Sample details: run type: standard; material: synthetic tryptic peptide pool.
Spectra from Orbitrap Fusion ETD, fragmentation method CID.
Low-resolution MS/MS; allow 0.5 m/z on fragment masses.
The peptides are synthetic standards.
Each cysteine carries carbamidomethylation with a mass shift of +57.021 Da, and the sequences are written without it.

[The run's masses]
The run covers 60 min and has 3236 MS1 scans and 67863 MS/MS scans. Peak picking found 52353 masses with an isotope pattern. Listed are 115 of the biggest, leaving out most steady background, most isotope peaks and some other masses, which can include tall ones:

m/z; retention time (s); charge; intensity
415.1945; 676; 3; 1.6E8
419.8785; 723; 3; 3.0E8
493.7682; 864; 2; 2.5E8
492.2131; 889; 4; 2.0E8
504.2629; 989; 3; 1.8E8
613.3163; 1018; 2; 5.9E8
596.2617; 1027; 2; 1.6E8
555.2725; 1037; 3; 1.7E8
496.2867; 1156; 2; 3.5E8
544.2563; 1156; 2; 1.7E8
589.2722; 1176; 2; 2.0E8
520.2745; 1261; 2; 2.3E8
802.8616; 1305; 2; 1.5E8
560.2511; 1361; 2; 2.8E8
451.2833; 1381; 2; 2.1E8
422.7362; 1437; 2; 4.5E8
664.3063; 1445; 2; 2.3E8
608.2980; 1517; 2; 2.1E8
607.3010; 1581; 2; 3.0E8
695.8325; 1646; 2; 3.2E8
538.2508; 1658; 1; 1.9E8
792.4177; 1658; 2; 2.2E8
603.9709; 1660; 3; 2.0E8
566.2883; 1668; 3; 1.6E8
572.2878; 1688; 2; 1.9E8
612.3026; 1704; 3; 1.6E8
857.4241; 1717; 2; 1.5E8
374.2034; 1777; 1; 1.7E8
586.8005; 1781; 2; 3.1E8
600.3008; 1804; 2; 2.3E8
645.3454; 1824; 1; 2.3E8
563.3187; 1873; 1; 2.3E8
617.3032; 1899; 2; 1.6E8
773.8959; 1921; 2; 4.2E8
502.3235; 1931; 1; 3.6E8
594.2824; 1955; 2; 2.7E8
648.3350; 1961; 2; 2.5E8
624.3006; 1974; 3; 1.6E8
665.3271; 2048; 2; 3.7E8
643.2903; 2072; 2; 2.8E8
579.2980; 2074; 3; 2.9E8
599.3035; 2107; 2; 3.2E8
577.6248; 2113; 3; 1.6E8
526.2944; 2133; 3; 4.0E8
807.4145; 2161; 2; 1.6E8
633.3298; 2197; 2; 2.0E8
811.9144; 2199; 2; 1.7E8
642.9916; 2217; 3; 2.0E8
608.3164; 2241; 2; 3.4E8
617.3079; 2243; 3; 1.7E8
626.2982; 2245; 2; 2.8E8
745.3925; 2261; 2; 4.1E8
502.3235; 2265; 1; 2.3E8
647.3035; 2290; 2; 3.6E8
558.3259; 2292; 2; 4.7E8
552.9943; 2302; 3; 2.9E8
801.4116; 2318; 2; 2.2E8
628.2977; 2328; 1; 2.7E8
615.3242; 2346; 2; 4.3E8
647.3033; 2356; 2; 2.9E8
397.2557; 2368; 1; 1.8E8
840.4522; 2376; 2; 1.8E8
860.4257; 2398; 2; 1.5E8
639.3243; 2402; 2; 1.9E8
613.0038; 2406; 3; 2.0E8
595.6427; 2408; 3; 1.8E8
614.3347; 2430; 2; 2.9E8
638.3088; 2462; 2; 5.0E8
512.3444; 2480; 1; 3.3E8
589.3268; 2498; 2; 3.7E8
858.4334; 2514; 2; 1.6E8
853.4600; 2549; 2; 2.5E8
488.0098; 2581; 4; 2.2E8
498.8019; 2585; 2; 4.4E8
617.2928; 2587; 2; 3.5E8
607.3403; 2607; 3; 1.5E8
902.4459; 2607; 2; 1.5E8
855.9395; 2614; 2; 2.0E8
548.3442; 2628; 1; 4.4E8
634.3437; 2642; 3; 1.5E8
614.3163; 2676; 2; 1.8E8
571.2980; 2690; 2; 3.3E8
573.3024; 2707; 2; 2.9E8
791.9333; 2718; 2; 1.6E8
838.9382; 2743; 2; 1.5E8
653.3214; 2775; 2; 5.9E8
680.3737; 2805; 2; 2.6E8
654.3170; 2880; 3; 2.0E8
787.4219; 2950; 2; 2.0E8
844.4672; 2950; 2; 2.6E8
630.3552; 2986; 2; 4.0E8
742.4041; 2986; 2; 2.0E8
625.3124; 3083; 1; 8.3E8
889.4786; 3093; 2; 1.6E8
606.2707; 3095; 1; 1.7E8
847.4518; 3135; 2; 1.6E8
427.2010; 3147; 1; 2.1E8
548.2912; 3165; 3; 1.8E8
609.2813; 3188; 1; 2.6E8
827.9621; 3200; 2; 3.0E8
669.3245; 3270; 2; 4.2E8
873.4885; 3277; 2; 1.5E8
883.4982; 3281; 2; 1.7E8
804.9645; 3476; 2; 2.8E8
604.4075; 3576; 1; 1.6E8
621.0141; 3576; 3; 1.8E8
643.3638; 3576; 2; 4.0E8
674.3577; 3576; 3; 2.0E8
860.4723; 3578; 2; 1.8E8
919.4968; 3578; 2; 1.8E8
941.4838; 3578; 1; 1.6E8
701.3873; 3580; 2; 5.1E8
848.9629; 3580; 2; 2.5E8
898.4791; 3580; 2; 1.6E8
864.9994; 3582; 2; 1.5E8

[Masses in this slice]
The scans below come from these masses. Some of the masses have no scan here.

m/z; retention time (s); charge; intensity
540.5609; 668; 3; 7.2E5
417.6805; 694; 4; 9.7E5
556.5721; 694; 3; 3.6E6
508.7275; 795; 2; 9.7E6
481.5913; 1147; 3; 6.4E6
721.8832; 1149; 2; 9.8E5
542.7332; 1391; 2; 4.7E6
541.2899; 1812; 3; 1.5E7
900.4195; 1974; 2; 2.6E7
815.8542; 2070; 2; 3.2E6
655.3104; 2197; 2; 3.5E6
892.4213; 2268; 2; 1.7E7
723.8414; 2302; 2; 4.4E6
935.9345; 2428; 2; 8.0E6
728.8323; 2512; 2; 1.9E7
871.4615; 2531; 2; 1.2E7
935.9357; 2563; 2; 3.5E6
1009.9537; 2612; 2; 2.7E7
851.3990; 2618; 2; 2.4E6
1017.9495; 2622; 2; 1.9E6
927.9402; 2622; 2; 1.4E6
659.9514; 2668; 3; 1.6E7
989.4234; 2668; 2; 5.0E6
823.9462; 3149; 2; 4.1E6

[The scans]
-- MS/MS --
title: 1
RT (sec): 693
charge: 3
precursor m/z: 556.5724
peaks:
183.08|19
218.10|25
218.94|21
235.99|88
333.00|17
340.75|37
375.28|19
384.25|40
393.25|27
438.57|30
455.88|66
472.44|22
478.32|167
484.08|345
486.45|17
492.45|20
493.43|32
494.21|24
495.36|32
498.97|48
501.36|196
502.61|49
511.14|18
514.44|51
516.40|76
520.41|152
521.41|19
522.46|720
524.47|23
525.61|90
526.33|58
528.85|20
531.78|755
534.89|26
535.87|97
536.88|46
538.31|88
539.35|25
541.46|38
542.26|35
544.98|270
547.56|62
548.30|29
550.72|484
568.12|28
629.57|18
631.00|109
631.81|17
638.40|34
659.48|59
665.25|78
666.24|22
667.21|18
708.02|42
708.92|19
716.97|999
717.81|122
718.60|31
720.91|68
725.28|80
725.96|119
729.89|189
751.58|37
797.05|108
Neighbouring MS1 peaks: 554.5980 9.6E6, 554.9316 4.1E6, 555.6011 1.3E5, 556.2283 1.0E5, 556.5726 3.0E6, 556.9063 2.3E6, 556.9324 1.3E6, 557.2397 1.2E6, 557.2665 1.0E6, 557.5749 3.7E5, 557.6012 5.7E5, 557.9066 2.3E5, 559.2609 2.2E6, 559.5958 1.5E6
Likeliest peptide: RVHTGESPHVCGDCG (0.99)
Interpreted peaks: 218.10 [y2-H2O]; 235.99 [y2]; 384.25 [b7++]; 393.25 [b3]; 478.32 [b13+++]; 501.36 [b9++]; 531.78 [b14+++]; 568.12 [y5]; 631.00 [b11++]; 638.40 [y12++]; 659.48 [b12++]; 716.97 [b13++]; 797.05 [b14++]

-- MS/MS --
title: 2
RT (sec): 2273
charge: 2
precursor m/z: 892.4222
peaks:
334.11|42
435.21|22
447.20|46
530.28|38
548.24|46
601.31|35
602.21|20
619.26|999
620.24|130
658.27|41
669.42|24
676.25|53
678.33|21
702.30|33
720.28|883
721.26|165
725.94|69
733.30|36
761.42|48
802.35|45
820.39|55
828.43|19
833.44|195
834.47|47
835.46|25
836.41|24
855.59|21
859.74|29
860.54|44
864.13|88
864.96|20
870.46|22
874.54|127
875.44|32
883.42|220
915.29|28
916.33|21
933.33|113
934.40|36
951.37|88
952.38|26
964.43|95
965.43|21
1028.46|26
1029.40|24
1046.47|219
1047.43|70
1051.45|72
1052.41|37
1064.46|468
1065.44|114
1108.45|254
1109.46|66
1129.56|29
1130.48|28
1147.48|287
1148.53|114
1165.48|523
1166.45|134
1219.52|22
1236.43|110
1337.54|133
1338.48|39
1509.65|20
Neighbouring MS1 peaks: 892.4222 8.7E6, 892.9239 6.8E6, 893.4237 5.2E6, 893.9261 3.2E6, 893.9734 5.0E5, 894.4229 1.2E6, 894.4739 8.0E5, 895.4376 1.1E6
Likeliest peptide: DFALTQGSMITPSCQK (0.99)
Interpreted peaks: 334.11 [b3]; 435.21 [y3]; 447.20 [b4]; 530.28 [b5-H2O]; 548.24 [b5]; 601.31 [y5-H2O]; 619.26 [y5]; 620.24 [y5 13C]; 658.27 [b6-H2O]; 669.42 [y12++]; 676.25 [b6]; 702.30 [y6-H2O]; 720.28 [y6]; 721.26 [y6 13C]; 725.94 [y13++]; 733.30 [b7]; 761.42 [y14++]; 802.35 [b8-H2O]; 820.39 [b8]; 833.44 [y7]; 834.47 [y7 13C]; 883.42 [parent-H2O++]; 933.33 [b9-H2O]; 951.37 [b9]; 952.38 [b9 13C]; 964.43 [y8]; 965.43 [y8 13C]; 1046.47 [b10-H2O]; 1051.45 [y9]; 1052.41 [y9 13C]; 1064.46 [b10]; 1065.44 [b10 13C]; 1108.45 [y10]; 1109.46 [y10 13C]; 1147.48 [b11-H2O]; 1165.48 [b11]; 1166.45 [b11 13C]; 1219.52 [y11-NH3]; 1236.43 [y11]; 1337.54 [y12]; 1338.48 [y12 13C]; 1509.65 [b14]

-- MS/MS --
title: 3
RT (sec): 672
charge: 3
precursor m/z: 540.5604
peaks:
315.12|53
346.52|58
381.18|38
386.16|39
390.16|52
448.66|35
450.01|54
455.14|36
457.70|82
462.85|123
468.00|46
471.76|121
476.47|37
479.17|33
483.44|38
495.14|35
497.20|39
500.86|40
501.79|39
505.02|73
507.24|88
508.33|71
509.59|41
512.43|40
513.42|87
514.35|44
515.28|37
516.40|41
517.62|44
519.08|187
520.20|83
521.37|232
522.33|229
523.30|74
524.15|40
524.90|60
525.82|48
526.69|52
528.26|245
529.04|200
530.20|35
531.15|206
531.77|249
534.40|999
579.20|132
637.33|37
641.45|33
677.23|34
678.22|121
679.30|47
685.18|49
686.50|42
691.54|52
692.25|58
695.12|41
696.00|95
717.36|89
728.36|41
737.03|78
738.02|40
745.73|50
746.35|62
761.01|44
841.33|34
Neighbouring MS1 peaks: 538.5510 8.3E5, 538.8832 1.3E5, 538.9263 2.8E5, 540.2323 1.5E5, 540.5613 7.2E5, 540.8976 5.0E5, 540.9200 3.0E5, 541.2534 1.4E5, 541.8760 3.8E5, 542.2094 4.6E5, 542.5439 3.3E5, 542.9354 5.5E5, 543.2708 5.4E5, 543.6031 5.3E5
Likeliest peptide: HEHCQSYVEM[Oxidation]QR (0.99)
Interpreted peaks: 462.85 [b7-H2O++]; 471.76 [b7++]; 521.37 [b8++]; 534.40 [parent-H2O+++]; 579.20 [y4]; 678.22 [y5]; 679.30 [y5 13C]; 692.25 [b5]; 841.33 [y6]

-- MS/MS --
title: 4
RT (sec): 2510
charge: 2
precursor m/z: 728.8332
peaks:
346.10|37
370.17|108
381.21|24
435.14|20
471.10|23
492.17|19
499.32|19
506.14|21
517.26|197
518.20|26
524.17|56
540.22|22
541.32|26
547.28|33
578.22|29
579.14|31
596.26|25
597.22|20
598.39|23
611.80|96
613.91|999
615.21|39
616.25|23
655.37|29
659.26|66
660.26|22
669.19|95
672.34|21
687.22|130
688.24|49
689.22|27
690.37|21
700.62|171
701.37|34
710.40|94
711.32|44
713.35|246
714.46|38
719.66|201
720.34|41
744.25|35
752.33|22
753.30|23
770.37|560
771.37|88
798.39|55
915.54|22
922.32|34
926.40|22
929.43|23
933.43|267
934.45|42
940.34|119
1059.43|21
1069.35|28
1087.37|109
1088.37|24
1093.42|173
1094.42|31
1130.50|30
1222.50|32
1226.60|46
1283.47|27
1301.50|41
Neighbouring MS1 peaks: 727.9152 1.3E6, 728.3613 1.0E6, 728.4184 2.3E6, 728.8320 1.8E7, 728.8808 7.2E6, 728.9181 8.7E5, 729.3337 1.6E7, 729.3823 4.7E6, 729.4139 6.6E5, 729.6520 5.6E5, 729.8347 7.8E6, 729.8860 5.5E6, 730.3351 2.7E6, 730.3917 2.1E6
Likeliest peptide: FSECYGPVFTIH (0.99)
Interpreted peaks: 346.10 [b3-H2O]; 370.17 [y3]; 499.32 [y4-H2O]; 506.14 [b4-H2O]; 517.26 [y4]; 518.20 [y4 13C]; 524.17 [b4]; 547.28 [y9++]; 611.80 [y10++]; 616.25 [y5]; 655.37 [y11++]; 659.26 [a5]; 669.19 [b5-H2O]; 687.22 [b5]; 688.24 [b5 13C]; 713.35 [y6]; 714.46 [y6 13C]; 719.66 [parent-H2O++]; 744.25 [b6]; 752.33 [y7-H2O]; 770.37 [y7]; 771.37 [y7 13C]; 922.32 [b8-H2O]; 933.43 [y8]; 934.45 [y8 13C]; 940.34 [b8]; 1059.43 [a9]; 1069.35 [b9-H2O]; 1087.37 [b9]; 1088.37 [b9 13C]; 1093.42 [y9]; 1094.42 [y9 13C]; 1222.50 [y10]; 1283.47 [b11-H2O]; 1301.50 [b11]

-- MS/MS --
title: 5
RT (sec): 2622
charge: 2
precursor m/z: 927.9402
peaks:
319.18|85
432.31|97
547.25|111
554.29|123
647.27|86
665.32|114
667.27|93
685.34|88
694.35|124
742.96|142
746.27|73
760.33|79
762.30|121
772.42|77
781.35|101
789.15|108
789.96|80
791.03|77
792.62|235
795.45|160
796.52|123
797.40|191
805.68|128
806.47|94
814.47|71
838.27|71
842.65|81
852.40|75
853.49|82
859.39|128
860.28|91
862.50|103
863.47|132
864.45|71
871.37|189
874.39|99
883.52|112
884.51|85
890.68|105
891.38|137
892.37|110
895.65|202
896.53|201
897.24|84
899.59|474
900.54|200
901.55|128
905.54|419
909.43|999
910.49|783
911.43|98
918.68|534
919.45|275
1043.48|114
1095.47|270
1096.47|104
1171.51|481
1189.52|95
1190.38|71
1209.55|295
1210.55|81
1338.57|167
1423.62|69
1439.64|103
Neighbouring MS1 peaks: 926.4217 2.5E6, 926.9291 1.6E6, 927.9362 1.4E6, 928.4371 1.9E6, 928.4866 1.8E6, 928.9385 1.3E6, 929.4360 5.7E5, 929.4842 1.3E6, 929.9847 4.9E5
Likeliest peptide: MLGNTENWNTFDIATK (0.99)
Interpreted peaks: 319.18 [y3]; 432.31 [y4]; 547.25 [y5]; 694.35 [y6]; 760.33 [b7]; 795.45 [y7]; 862.50 [y15++]; 891.38 [y8-H2O]; 909.43 [y8]; 918.68 [parent-H2O++]; 1043.48 [b9-NH3]; 1095.47 [y9]; 1096.47 [y9 13C]; 1209.55 [y10]; 1210.55 [y10 13C]; 1338.57 [y11]; 1423.62 [b12]; 1439.64 [y12]

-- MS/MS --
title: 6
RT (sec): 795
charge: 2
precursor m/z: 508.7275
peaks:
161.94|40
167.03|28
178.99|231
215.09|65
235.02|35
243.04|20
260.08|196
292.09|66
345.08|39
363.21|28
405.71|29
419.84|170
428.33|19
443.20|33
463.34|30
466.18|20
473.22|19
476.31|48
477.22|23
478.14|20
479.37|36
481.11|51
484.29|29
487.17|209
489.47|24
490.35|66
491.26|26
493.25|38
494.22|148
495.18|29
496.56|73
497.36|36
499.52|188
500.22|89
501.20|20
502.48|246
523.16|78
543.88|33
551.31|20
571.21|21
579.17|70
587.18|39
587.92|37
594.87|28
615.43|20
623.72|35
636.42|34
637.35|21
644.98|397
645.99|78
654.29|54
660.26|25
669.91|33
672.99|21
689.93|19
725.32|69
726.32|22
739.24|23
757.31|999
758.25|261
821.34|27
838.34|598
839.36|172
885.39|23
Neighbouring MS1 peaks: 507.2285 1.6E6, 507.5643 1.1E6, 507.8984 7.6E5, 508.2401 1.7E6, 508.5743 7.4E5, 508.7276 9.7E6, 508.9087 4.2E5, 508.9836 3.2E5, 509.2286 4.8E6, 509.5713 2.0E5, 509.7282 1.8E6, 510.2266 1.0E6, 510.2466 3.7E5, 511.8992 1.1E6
Likeliest peptide: MKPHCAIC (0.99)
Interpreted peaks: 178.99 [y1]; 243.04 [b2-NH3]; 260.08 [b2]; 292.09 [y2]; 345.08 [y3-H2O]; 363.21 [y3]; 419.84 [b7++]; 443.20 [y7++]; 466.18 [a4]; 494.22 [b4]; 495.18 [b4 13C]; 499.52 [parent-H2O++]; 523.16 [y4]; 654.29 [b5]; 660.26 [y5]; 725.32 [b6]; 726.32 [b6 13C]; 739.24 [y6-H2O]; 757.31 [y6]; 758.25 [y6 13C]; 821.34 [b7-NH3]; 838.34 [b7]; 839.36 [b7 13C]; 885.39 [y7]

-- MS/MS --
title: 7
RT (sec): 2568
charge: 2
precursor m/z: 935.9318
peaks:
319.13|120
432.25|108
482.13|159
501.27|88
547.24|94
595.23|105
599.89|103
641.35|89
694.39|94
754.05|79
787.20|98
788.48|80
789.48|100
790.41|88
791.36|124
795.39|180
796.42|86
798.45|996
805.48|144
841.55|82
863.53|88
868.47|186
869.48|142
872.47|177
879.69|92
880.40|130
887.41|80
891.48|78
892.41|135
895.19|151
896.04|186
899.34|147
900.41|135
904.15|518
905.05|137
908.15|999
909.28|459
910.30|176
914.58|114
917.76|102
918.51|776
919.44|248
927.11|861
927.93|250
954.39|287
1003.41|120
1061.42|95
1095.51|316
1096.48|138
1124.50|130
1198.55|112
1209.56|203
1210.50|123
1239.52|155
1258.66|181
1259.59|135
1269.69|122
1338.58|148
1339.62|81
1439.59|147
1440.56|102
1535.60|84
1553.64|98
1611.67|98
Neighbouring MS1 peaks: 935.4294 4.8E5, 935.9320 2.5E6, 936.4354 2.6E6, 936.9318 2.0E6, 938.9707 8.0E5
Against scan 5, the neutral mass is about 15.98 Da heavier. The peaks in common include that scan's y3, y5, y6, y7, y9, y10 and y11.
Likeliest peptide: M[Oxidation]LGNTENWNTFDIATK (0.99)
Interpreted peaks: 319.13 [y3]; 432.25 [y4 or b4]; 547.24 [y5]; 694.39 [y6]; 795.39 [y7]; 796.42 [y7 13C]; 891.48 [y8-H2O]; 892.41 [y8-NH3]; 927.11 [parent-H2O++]; 1095.51 [y9]; 1096.48 [y9 13C]; 1209.56 [y10]; 1210.50 [y10 13C]; 1338.58 [y11]; 1339.62 [y11 13C]; 1439.59 [b12 or y12]; 1535.60 [b13-NH3]; 1553.64 [y13]

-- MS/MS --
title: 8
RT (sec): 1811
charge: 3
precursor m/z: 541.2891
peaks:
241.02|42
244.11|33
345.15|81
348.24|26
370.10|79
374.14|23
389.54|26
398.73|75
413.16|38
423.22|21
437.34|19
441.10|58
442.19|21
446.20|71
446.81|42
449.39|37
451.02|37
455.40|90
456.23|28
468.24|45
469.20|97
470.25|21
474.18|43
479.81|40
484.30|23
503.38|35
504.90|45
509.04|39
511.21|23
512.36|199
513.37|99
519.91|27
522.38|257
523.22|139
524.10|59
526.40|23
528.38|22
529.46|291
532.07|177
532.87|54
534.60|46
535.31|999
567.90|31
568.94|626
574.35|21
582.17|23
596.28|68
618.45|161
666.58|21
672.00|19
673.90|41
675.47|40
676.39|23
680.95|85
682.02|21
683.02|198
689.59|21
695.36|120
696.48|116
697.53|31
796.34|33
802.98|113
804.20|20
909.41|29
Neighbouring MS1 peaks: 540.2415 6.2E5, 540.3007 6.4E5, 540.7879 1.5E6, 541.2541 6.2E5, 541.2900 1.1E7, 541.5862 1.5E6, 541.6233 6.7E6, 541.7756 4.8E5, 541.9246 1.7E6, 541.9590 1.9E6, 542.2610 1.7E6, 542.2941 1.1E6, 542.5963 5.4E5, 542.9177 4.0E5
Likeliest peptide: QEEVINTLVQSHPK (0.99)
Interpreted peaks: 244.11 [y2]; 455.40 [y8++ or b8-H2O++]; 469.20 [b4-NH3]; 470.25 [b4-NH3 13C]; 512.36 [y9++]; 535.31 [parent-H2O+++]; 568.94 [y10++]; 596.28 [y5]; 618.45 [y11++]; 680.95 [b12-H2O++]; 683.02 [y12++]; 695.36 [y6]

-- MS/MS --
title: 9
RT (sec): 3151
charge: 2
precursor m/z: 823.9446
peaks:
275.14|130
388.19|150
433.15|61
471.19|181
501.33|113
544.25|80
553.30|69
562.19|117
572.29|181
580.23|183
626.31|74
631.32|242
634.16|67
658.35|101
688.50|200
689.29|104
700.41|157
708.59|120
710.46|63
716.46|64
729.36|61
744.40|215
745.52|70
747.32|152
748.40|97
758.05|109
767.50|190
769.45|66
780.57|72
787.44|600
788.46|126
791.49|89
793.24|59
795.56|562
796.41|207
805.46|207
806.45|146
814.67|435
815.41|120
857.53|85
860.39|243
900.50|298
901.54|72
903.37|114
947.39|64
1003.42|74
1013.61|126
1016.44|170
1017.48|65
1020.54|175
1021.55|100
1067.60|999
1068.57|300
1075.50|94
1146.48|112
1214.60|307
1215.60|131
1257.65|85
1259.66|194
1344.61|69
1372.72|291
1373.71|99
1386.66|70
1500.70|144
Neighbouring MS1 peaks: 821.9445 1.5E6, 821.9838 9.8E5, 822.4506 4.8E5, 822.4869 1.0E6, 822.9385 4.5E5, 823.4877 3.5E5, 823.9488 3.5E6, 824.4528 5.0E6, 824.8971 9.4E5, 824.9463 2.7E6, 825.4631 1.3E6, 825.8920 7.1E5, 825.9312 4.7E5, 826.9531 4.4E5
Likeliest peptide: GGCSAFPLLLSQLGAR (0.90)
Interpreted peaks: 275.14 [b3]; 433.15 [b5]; 544.25 [y5]; 562.19 [b6-H2O]; 580.23 [b6]; 631.32 [y6]; 744.40 [y7]; 745.52 [y7 13C]; 758.05 [y14-H2O++]; 795.56 [y15++]; 814.67 [parent-H2O++]; 857.53 [y8]; 903.37 [b9]; 1016.44 [b10]; 1017.48 [b10 13C]; 1067.60 [y10]; 1068.57 [y10 13C]; 1075.50 [a11]; 1214.60 [y11]; 1215.60 [y11 13C]; 1344.61 [b13]; 1372.72 [y13]; 1373.71 [y13 13C]

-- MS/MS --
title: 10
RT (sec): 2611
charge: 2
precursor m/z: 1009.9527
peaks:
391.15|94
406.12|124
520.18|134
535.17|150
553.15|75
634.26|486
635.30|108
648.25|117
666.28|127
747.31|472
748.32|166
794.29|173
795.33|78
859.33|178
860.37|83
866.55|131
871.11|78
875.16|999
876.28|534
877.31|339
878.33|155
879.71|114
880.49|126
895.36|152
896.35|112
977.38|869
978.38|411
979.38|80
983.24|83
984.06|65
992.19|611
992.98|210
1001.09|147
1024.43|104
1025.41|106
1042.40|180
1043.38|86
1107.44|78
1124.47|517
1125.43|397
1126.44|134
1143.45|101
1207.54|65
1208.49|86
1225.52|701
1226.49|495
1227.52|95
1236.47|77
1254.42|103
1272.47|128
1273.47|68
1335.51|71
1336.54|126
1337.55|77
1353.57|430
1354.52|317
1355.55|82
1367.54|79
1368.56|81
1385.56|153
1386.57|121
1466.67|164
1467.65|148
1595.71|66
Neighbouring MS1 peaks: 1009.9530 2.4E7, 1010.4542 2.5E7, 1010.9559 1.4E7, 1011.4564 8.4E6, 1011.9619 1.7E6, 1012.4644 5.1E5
Likeliest peptide: EMYELQTFTELNEESR (0.99)
Interpreted peaks: 391.15 [y3]; 406.12 [b3-H2O]; 520.18 [y4]; 535.17 [b4-H2O]; 553.15 [b4]; 634.26 [y5]; 635.30 [y5 13C]; 648.25 [b5-H2O]; 666.28 [b5]; 747.31 [y6]; 748.32 [y6 13C]; 794.29 [b6]; 795.33 [b6 13C]; 859.33 [y7-NH3]; 860.37 [y7-NH3 13C]; 895.36 [b7]; 896.35 [b7 13C]; 977.38 [y8]; 978.38 [y8 13C]; 1001.09 [parent-H2O++]; 1024.43 [b8-H2O]; 1025.41 [b8-NH3]; 1042.40 [b8]; 1043.38 [b8 13C]; 1107.44 [y9-NH3]; 1124.47 [y9]; 1125.43 [y9 13C]; 1143.45 [b9]; 1207.54 [y10-H2O]; 1208.49 [y10-NH3]; 1225.52 [y10]; 1226.49 [y10 13C]; 1254.42 [b10-H2O]; 1272.47 [b10]; 1273.47 [b10 13C]; 1335.51 [y11-H2O]; 1336.54 [y11-NH3]; 1337.55 [y11-NH3 13C]; 1353.57 [y11]; 1354.52 [y11 13C]; 1367.54 [b11-H2O]; 1368.56 [b11-NH3]; 1385.56 [b11]; 1386.57 [b11 13C]; 1466.67 [y12]; 1467.65 [y12 13C]; 1595.71 [y13]

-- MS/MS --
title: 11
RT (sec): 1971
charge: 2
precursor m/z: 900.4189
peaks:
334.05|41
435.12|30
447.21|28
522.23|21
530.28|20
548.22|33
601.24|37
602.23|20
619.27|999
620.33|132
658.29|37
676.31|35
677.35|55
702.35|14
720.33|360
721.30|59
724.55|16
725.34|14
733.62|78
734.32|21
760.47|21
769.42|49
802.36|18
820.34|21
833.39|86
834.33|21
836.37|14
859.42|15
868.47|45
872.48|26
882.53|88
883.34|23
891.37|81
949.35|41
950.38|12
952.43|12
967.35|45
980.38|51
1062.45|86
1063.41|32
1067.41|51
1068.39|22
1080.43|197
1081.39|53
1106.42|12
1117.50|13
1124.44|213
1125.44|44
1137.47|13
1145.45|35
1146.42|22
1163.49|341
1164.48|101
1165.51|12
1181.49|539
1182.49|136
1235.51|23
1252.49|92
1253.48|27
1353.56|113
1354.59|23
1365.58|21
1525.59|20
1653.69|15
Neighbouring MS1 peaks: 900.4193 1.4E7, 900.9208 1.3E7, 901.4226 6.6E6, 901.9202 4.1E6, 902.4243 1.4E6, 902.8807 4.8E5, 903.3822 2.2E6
Compared with scan 2, the neutral mass is about 15.99 Da heavier. The peaks in common include that scan's b4, b5, b6, b8, y3, y5, y6 and y7. Shifted by that mass: scan 2's b9 to 967.35, b10 to 1080.43, b11 to 1181.49, b14 to 1525.59, y8 to 980.38.
Likeliest peptide: DFALTQGSM[Oxidation]ITPSCQK (0.99)
Interpreted peaks: 334.05 [b3]; 435.12 [y3]; 447.21 [b4]; 522.23 [y4]; 530.28 [b5-H2O]; 548.22 [b5]; 601.24 [y5-H2O]; 619.27 [y5]; 620.33 [y5 13C]; 658.29 [b6-H2O]; 676.31 [b6]; 677.35 [y12++]; 720.33 [y6]; 721.30 [y6 13C]; 769.42 [y14++]; 802.36 [b8-H2O]; 820.34 [b8]; 833.39 [y7]; 834.33 [y7 13C]; 891.37 [parent-H2O++]; 949.35 [b9-H2O]; 967.35 [b9]; 980.38 [y8]; 1062.45 [b10-H2O]; 1067.41 [y9]; 1068.39 [y9 13C]; 1080.43 [b10]; 1081.39 [b10 13C]; 1106.42 [y10-H2O]; 1124.44 [y10]; 1125.44 [y10 13C]; 1163.49 [b11-H2O]; 1181.49 [b11]; 1182.49 [b11 13C]; 1235.51 [y11-NH3]; 1252.49 [y11]; 1253.48 [y11 13C]; 1353.56 [y12]; 1354.59 [y12 13C]; 1365.58 [b13]; 1525.59 [b14]; 1653.69 [b15]

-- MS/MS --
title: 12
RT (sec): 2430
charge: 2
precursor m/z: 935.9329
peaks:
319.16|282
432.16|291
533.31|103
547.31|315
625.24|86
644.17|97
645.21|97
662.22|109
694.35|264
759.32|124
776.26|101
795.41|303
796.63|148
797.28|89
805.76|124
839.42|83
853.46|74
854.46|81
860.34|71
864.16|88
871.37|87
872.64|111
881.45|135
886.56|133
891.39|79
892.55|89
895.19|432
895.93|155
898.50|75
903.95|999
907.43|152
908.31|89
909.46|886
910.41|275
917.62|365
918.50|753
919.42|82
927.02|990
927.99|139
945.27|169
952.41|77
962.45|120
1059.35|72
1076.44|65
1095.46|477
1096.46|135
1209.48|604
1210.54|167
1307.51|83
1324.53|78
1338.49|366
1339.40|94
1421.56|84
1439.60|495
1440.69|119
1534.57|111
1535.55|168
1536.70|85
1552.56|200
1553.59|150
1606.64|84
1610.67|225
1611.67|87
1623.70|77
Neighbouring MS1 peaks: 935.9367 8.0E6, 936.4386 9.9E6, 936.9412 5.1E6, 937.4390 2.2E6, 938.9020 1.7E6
Same precursor as scan 7, but 2 min earlier. Shared peaks include scan 7's y3, y5, y6, y7, y9, y10 and y11.
Likeliest peptide: M[Oxidation]LGNTENWNTFDIATK (0.99)
Interpreted peaks: 319.16 [y3]; 432.16 [b4 or y4]; 533.31 [b5]; 547.31 [y5]; 644.17 [b6-H2O]; 662.22 [b6]; 694.35 [y6]; 759.32 [b7-NH3]; 776.26 [b7]; 795.41 [y7]; 805.76 [y14++]; 853.46 [y15-H2O++]; 891.39 [y8-H2O]; 909.46 [y8]; 910.41 [y8 13C]; 927.02 [parent-H2O++]; 945.27 [b8-NH3]; 962.45 [b8]; 1059.35 [b9-NH3]; 1076.44 [b9]; 1095.46 [y9]; 1096.46 [y9 13C]; 1209.48 [y10]; 1210.54 [y10 13C]; 1307.51 [b11-NH3]; 1324.53 [b11]; 1338.49 [y11]; 1339.40 [y11 13C]; 1421.56 [y12-H2O or b12-H2O]; 1439.60 [y12]; 1440.69 [y12 13C]; 1534.57 [b13-H2O]; 1535.55 [b13-NH3]; 1536.70 [b13-NH3 13C]; 1552.56 [b13]; 1606.64 [b14-NH3]; 1610.67 [y14]; 1611.67 [y14 13C]; 1623.70 [b14]

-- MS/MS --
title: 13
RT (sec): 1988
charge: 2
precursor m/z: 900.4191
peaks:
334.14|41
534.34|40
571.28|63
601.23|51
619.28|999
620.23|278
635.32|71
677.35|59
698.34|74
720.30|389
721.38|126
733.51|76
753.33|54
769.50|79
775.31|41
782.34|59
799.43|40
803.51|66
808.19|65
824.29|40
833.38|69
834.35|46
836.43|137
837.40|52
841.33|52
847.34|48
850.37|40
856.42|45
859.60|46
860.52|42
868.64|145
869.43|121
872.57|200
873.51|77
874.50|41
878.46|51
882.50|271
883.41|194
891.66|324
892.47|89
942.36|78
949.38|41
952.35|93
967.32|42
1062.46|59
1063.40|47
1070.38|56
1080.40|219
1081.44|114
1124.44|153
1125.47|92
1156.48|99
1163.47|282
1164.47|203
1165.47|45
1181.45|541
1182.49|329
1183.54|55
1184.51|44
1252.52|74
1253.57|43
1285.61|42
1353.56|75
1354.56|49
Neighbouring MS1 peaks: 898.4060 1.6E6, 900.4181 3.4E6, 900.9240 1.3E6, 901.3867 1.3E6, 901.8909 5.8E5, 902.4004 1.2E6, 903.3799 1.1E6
Same precursor as scan 11 and at about the same time. The peaks in common include scan 11's y5, y6, y7, y10, y11, y12, y12++ and y14++.
Likeliest peptide: DFALTQGSM[Oxidation]ITPSCQK (0.99)
Interpreted peaks: 334.14 [b3]; 534.34 [y9++]; 601.23 [y5-H2O]; 619.28 [y5]; 620.23 [y5 13C]; 677.35 [y12++]; 720.30 [y6]; 721.38 [y6 13C]; 769.50 [y14++]; 833.38 [y7]; 834.35 [y7 13C]; 891.66 [parent-H2O++]; 949.38 [b9-H2O]; 967.32 [b9]; 1062.46 [b10-H2O]; 1080.40 [b10]; 1081.44 [b10 13C]; 1124.44 [y10]; 1125.47 [y10 13C]; 1163.47 [b11-H2O]; 1181.45 [b11]; 1182.49 [b11 13C]; 1252.52 [y11]; 1253.57 [y11 13C]; 1353.56 [y12]; 1354.56 [y12 13C]

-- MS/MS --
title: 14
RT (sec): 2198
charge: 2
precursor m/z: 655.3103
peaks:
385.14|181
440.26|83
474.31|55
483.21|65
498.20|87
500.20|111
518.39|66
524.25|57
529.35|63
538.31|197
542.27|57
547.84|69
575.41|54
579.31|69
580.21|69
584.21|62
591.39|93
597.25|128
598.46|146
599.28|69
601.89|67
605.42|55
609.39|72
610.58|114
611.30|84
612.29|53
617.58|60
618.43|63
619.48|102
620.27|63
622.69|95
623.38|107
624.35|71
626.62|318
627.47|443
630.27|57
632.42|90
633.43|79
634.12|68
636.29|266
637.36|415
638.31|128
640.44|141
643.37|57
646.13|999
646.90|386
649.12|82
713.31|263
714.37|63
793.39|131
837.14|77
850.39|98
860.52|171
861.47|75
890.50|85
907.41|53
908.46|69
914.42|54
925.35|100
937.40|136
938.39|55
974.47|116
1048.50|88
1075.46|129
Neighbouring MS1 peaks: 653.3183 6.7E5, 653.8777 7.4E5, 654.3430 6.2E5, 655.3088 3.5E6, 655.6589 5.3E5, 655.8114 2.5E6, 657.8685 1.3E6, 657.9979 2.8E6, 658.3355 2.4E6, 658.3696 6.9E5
Likeliest peptide: SFTNFSQLSAHA (0.99)
Interpreted peaks: 385.14 [y4]; 498.20 [y5]; 538.31 [y10++]; 579.31 [b5-H2O]; 597.25 [b5]; 646.13 [parent-H2O++]; 713.31 [y7]; 714.37 [y7 13C]; 860.52 [y8]; 861.47 [y8 13C]; 907.41 [b8-H2O]; 908.46 [b8-NH3]; 925.35 [b8]; 974.47 [y9]; 1075.46 [y10]

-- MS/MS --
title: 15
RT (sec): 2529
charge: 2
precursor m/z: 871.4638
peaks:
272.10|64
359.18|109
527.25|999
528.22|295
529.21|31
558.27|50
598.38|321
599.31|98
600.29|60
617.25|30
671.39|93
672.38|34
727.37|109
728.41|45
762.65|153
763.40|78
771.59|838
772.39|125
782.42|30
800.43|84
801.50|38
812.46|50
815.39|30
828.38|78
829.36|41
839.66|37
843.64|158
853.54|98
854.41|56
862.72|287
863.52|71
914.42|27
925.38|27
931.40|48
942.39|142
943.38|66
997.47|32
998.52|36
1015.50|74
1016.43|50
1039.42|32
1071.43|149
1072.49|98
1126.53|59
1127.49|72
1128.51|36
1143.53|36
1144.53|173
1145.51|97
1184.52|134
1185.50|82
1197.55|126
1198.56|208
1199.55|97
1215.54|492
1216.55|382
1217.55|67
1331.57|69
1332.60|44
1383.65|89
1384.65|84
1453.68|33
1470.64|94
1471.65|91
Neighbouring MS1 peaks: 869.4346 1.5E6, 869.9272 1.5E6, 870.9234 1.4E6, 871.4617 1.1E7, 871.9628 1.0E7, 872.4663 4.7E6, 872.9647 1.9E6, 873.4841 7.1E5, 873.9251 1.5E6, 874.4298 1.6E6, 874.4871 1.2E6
Likeliest peptide: SPLLFLENTEAPASPR (0.98)
Interpreted peaks: 272.10 [y2]; 359.18 [y3]; 527.25 [y5]; 528.22 [y5 13C]; 558.27 [b5]; 598.38 [y6]; 599.31 [y6 13C]; 671.39 [b6]; 672.38 [b6 13C]; 727.37 [y7]; 728.41 [y7 13C]; 782.42 [b7-H2O]; 800.43 [b7]; 801.50 [b7 13C]; 828.38 [y8]; 829.36 [y8 13C]; 862.72 [parent-H2O++]; 914.42 [b8]; 925.38 [y9-NH3]; 942.39 [y9]; 943.38 [y9 13C]; 997.47 [b9-H2O]; 998.52 [b9-NH3]; 1015.50 [b9]; 1016.43 [b9 13C]; 1071.43 [y10]; 1072.49 [y10 13C]; 1126.53 [b10-H2O]; 1127.49 [b10-NH3]; 1128.51 [b10-NH3 13C]; 1144.53 [b10]; 1145.51 [b10 13C]; 1184.52 [y11]; 1185.50 [y11 13C]; 1197.55 [b11-H2O]; 1198.56 [b11-NH3]; 1199.55 [b11-NH3 13C]; 1215.54 [b11]; 1216.55 [b11 13C]; 1331.57 [y12]; 1332.60 [y12 13C]; 1383.65 [b13]; 1384.65 [b13 13C]; 1453.68 [b14-NH3]; 1470.64 [b14]; 1471.65 [b14 13C]

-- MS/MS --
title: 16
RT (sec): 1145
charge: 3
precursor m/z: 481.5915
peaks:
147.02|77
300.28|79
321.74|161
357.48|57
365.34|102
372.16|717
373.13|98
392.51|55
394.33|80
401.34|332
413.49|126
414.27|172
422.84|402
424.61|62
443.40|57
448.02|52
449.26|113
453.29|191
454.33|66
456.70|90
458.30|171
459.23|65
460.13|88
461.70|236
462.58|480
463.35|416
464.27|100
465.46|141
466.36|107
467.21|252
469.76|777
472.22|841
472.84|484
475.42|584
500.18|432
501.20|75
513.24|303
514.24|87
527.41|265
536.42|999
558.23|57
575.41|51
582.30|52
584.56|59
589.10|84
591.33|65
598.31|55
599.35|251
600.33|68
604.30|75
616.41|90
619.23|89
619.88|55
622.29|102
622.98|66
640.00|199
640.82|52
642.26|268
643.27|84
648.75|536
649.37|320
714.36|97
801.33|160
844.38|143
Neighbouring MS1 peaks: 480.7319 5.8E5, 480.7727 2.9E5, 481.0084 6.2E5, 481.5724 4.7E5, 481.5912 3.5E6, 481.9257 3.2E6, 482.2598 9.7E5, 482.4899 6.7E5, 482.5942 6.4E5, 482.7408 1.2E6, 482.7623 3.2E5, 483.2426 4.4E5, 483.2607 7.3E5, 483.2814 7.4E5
Likeliest peptide: RSLGVESDVQPQK (0.99)
Interpreted peaks: 147.02 [y1]; 300.28 [y5++]; 321.74 [b6++]; 365.34 [b7++]; 372.16 [y3]; 373.13 [y3 13C]; 401.34 [y7++]; 422.84 [b8++]; 456.70 [y8-H2O++]; 472.22 [b9++]; 500.18 [y4]; 501.20 [y4 13C]; 513.24 [b5]; 514.24 [b5 13C]; 527.41 [b10-H2O++]; 536.42 [b10++]; 582.30 [y5-NH3]; 591.33 [y11-H2O++]; 599.35 [y5]; 640.00 [b12-H2O++]; 642.26 [b6]; 643.27 [b6 13C]; 648.75 [b12++]; 714.36 [y6]; 801.33 [y7]; 844.38 [b8]

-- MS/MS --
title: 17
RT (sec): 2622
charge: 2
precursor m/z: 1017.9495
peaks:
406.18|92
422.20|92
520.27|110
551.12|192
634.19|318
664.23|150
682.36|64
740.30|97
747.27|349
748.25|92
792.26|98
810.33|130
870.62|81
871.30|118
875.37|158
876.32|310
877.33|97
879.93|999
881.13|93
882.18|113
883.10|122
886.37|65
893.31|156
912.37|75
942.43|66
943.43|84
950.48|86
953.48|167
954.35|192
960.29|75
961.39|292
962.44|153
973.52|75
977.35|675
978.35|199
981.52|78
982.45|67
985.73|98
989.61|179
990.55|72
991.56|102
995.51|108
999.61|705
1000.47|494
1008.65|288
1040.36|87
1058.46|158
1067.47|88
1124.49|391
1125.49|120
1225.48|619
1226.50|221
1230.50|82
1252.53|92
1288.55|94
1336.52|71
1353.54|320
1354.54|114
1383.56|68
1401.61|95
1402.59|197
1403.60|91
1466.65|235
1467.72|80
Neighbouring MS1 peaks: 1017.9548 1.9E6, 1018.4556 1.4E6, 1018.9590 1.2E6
Relative to scan 10, this peptide measures about 15.99 Da heavier. The peaks in common include that scan's y4, y5, y6, y8, y9, y10, y11 and y12. Shifted by that mass: scan 10's b5 to 682.36, b6 to 810.33, b8 to 1058.46, b10 to 1288.55, b11 to 1401.61.
Likeliest peptide: EM[Oxidation]YELQTFTELNEESR (0.99)
Interpreted peaks: 520.27 [y4]; 551.12 [b4-H2O]; 634.19 [y5]; 664.23 [b5-H2O]; 682.36 [b5]; 747.27 [y6]; 748.25 [y6 13C]; 792.26 [b6-H2O]; 810.33 [b6]; 876.32 [y7]; 877.33 [y7 13C]; 879.93 [y14++]; 893.31 [b7-H2O]; 953.48 [y15++]; 960.29 [y8-NH3]; 977.35 [y8]; 978.35 [y8 13C]; 1040.36 [b8-H2O]; 1058.46 [b8]; 1124.49 [y9]; 1125.49 [y9 13C]; 1225.48 [y10]; 1226.50 [y10 13C]; 1288.55 [b10]; 1336.52 [y11-NH3]; 1353.54 [y11]; 1354.54 [y11 13C]; 1383.56 [b11-H2O]; 1401.61 [b11]; 1466.65 [y12]; 1467.72 [y12 13C]

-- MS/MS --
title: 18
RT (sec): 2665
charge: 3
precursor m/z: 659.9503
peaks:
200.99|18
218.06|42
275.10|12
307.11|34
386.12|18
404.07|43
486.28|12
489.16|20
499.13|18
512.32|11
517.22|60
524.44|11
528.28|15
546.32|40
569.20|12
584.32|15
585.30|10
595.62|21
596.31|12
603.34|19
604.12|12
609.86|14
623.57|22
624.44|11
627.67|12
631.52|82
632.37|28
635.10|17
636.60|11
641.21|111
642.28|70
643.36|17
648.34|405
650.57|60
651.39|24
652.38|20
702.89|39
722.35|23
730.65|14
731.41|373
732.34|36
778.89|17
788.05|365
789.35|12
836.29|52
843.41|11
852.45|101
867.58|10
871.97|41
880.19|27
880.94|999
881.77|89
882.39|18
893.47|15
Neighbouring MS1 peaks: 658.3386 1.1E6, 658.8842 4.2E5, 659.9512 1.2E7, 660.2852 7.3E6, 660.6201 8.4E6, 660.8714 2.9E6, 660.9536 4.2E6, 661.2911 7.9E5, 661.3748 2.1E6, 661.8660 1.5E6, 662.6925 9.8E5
Likeliest peptide: GCGEIGTLVHCWWDCK (0.99)
Interpreted peaks: 218.06 [b2]; 307.11 [y2]; 404.07 [b4]; 489.16 [a5]; 517.22 [b5]; 595.62 [y8++]; 641.21 [y15+++]; 702.89 [y10++]; 722.35 [y11-H2O++]; 731.41 [y11++]; 788.05 [y12++]; 836.29 [b14++]; 852.45 [y13++]; 871.97 [y14-H2O++]; 880.94 [y14++]

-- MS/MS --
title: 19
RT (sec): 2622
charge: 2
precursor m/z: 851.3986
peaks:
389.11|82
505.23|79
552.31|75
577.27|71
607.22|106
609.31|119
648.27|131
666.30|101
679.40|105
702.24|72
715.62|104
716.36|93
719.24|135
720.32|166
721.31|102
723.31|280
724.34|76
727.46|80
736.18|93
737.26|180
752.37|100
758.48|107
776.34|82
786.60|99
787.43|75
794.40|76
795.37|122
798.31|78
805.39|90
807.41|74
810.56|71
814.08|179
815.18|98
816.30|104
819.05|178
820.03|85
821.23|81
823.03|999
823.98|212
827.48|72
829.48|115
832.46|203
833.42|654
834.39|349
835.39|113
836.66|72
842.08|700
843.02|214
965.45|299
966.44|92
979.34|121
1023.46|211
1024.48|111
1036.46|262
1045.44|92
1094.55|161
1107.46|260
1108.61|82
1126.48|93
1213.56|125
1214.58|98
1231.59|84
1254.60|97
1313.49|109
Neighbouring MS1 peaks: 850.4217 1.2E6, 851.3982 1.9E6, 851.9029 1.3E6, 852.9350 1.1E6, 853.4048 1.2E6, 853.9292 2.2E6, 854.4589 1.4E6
Likeliest peptide: TCDAFAALENGYTLR (0.99)
Interpreted peaks: 389.11 [y3]; 552.31 [y4]; 577.27 [b5-H2O]; 609.31 [y5]; 648.27 [b6-H2O]; 666.30 [b6]; 719.24 [b7-H2O]; 723.31 [y6]; 724.34 [y6 13C]; 737.26 [b7]; 842.08 [parent-H2O++]; 965.45 [y8]; 966.44 [y8 13C]; 979.34 [b9]; 1036.46 [y9]; 1107.46 [y10]; 1108.61 [y10 13C]; 1254.60 [y11]; 1313.49 [b12]

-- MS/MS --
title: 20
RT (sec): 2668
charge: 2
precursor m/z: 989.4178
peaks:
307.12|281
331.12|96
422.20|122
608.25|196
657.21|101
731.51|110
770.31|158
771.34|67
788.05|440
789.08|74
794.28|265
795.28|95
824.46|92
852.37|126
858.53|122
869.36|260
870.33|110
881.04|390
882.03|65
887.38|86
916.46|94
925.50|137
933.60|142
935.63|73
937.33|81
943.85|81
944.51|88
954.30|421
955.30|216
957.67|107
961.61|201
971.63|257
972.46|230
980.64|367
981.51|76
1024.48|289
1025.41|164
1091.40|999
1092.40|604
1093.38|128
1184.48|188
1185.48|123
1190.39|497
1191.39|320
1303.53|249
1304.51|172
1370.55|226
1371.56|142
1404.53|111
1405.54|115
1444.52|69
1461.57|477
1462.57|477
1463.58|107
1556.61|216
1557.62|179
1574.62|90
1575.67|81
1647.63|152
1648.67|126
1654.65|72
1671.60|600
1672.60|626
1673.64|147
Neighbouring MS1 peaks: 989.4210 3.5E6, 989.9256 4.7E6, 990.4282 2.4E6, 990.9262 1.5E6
The same neutral mass as scan 18, at another charge and at about the same time. Shared peaks include scan 18's y2, y11++, y12++, y13++ and y14++.
Likeliest peptide: GCGEIGTLVHCWWDCK (0.90)
Interpreted peaks: 307.12 [y2]; 422.20 [y3]; 608.25 [y4]; 657.21 [b7-H2O]; 731.51 [y11++]; 770.31 [b8-H2O]; 788.05 [y12++]; 794.28 [y5]; 795.28 [y5 13C]; 852.37 [y13++]; 869.36 [b9-H2O]; 870.33 [b9-H2O 13C]; 881.04 [y14++]; 887.38 [b9]; 916.46 [b15++]; 937.33 [y6-NH3]; 954.30 [y6]; 955.30 [y6 13C]; 980.64 [parent-H2O++]; 1024.48 [b10]; 1025.41 [b10 13C]; 1091.40 [y7]; 1092.40 [y7 13C]; 1184.48 [b11]; 1185.48 [b11 13C]; 1190.39 [y8]; 1191.39 [y8 13C]; 1303.53 [y9]; 1304.51 [y9 13C]; 1370.55 [b12]; 1371.56 [b12 13C]; 1404.53 [y10]; 1405.54 [y10 13C]; 1444.52 [y11-NH3]; 1461.57 [y11]; 1462.57 [y11 13C]; 1556.61 [b13]; 1574.62 [y12]; 1575.67 [y12 13C]; 1654.65 [b14-NH3]; 1671.60 [b14]; 1672.60 [b14 13C]

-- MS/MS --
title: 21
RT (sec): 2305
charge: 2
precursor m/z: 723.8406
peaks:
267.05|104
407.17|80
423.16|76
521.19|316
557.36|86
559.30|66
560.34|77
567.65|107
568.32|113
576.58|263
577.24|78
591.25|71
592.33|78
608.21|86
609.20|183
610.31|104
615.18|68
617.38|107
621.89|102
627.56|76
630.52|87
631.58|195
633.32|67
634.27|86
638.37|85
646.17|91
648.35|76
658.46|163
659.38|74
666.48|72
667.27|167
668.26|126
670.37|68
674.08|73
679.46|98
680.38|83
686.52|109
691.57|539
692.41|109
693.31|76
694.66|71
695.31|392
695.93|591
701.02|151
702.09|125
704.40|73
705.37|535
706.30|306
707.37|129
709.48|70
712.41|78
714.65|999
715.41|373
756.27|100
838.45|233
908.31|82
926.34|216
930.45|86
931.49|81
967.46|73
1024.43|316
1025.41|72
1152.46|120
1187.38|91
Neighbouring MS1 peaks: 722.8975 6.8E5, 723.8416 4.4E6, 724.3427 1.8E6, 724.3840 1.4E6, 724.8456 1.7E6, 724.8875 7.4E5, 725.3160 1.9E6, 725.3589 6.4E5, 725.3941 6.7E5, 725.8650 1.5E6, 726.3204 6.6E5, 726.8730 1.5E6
Likeliest peptide: MYQGEFGLNM[Oxidation]KL (0.99)
Interpreted peaks: 267.05 [a2]; 407.17 [y3]; 423.16 [b3]; 521.19 [y4]; 577.24 [y10++]; 591.25 [b5-H2O]; 609.20 [b5]; 634.27 [y5]; 658.46 [y11++ or b11++]; 714.65 [parent-H2O++]; 756.27 [b6]; 838.45 [y7]; 908.31 [b8-H2O]; 926.34 [b8]; 967.46 [y8]; 1024.43 [y9]; 1025.41 [y9 13C]; 1152.46 [y10]; 1187.38 [b10]

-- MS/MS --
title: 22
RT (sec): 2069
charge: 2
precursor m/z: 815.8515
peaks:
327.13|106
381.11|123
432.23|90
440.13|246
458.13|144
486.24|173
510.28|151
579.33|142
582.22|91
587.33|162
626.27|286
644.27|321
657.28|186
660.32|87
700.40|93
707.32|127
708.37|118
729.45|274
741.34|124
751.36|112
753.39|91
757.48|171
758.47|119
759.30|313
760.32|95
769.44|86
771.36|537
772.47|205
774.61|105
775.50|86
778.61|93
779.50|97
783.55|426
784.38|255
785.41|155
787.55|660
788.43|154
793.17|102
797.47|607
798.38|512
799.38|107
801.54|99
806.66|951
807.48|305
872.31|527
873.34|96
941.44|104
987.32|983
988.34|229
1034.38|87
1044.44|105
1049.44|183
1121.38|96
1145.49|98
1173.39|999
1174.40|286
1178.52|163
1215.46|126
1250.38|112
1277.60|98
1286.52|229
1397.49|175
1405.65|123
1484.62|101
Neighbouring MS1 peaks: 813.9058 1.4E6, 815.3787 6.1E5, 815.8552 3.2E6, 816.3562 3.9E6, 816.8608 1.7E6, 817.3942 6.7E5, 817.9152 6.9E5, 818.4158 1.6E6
Likeliest peptide: EQSLWDSQM[Oxidation]EFSK (0.90)
Interpreted peaks: 327.13 [b3-H2O]; 381.11 [y3]; 440.13 [b4-H2O]; 458.13 [b4]; 510.28 [y4]; 587.33 [y9++]; 626.27 [b5-H2O]; 644.27 [b5]; 657.28 [y5]; 741.34 [b6-H2O]; 751.36 [y12++]; 759.30 [b6]; 760.32 [b6 13C]; 806.66 [parent-H2O++]; 872.31 [y7]; 873.34 [y7 13C]; 987.32 [y8]; 988.34 [y8 13C]; 1121.38 [b9]; 1173.39 [y9]; 1174.40 [y9 13C]; 1250.38 [b10]; 1286.52 [y10]; 1397.49 [b11]; 1484.62 [b12 or y12-NH3]

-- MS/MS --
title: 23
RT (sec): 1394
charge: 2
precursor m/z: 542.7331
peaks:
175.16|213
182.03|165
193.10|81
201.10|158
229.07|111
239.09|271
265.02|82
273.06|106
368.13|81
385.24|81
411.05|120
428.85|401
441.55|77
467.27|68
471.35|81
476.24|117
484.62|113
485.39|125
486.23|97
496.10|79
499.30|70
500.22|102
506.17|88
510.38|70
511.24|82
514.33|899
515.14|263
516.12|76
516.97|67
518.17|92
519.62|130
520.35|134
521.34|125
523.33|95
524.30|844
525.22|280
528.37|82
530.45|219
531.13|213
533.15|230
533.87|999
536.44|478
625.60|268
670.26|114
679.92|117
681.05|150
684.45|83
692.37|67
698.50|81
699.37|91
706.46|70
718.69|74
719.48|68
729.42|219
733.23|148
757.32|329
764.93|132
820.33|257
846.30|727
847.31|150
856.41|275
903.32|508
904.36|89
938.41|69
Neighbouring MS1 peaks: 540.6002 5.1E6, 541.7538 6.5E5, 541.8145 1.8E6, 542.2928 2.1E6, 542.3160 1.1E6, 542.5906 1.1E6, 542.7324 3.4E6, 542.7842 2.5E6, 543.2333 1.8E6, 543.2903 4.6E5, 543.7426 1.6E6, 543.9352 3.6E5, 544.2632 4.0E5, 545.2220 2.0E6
Likeliest peptide: YTSHEDIGY (0.99)
Interpreted peaks: 182.03 [y1]; 239.09 [y2]; 265.02 [b2]; 467.27 [y4]; 533.87 [parent-H2O++]; 733.23 [y6 or b6]; 820.33 [y7]; 846.30 [b7]; 847.31 [b7 13C]; 903.32 [b8]; 904.36 [b8 13C]

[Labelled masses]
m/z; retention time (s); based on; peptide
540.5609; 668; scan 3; HEHCQSYVEM[Oxidation]QR
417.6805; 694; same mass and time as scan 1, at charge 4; RVHTGESPHVCGDCG
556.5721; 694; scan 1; RVHTGESPHVCGDCG
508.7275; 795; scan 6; MKPHCAIC
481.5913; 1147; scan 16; RSLGVESDVQPQK
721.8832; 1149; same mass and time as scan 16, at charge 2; RSLGVESDVQPQK
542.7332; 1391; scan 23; YTSHEDIGY
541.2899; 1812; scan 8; QEEVINTLVQSHPK
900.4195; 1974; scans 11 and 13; DFALTQGSM[Oxidation]ITPSCQK
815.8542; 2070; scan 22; EQSLWDSQM[Oxidation]EFSK
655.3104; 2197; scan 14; SFTNFSQLSAHA
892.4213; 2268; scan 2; DFALTQGSMITPSCQK
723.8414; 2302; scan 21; MYQGEFGLNM[Oxidation]KL
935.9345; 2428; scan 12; M[Oxidation]LGNTENWNTFDIATK
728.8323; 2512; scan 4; FSECYGPVFTIH
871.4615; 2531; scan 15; SPLLFLENTEAPASPR
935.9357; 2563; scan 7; M[Oxidation]LGNTENWNTFDIATK
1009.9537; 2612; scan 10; EMYELQTFTELNEESR
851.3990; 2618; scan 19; TCDAFAALENGYTLR
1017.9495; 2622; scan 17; EM[Oxidation]YELQTFTELNEESR
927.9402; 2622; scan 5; MLGNTENWNTFDIATK
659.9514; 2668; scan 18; GCGEIGTLVHCWWDCK
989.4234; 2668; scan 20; GCGEIGTLVHCWWDCK
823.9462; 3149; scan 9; GGCSAFPLLLSQLGAR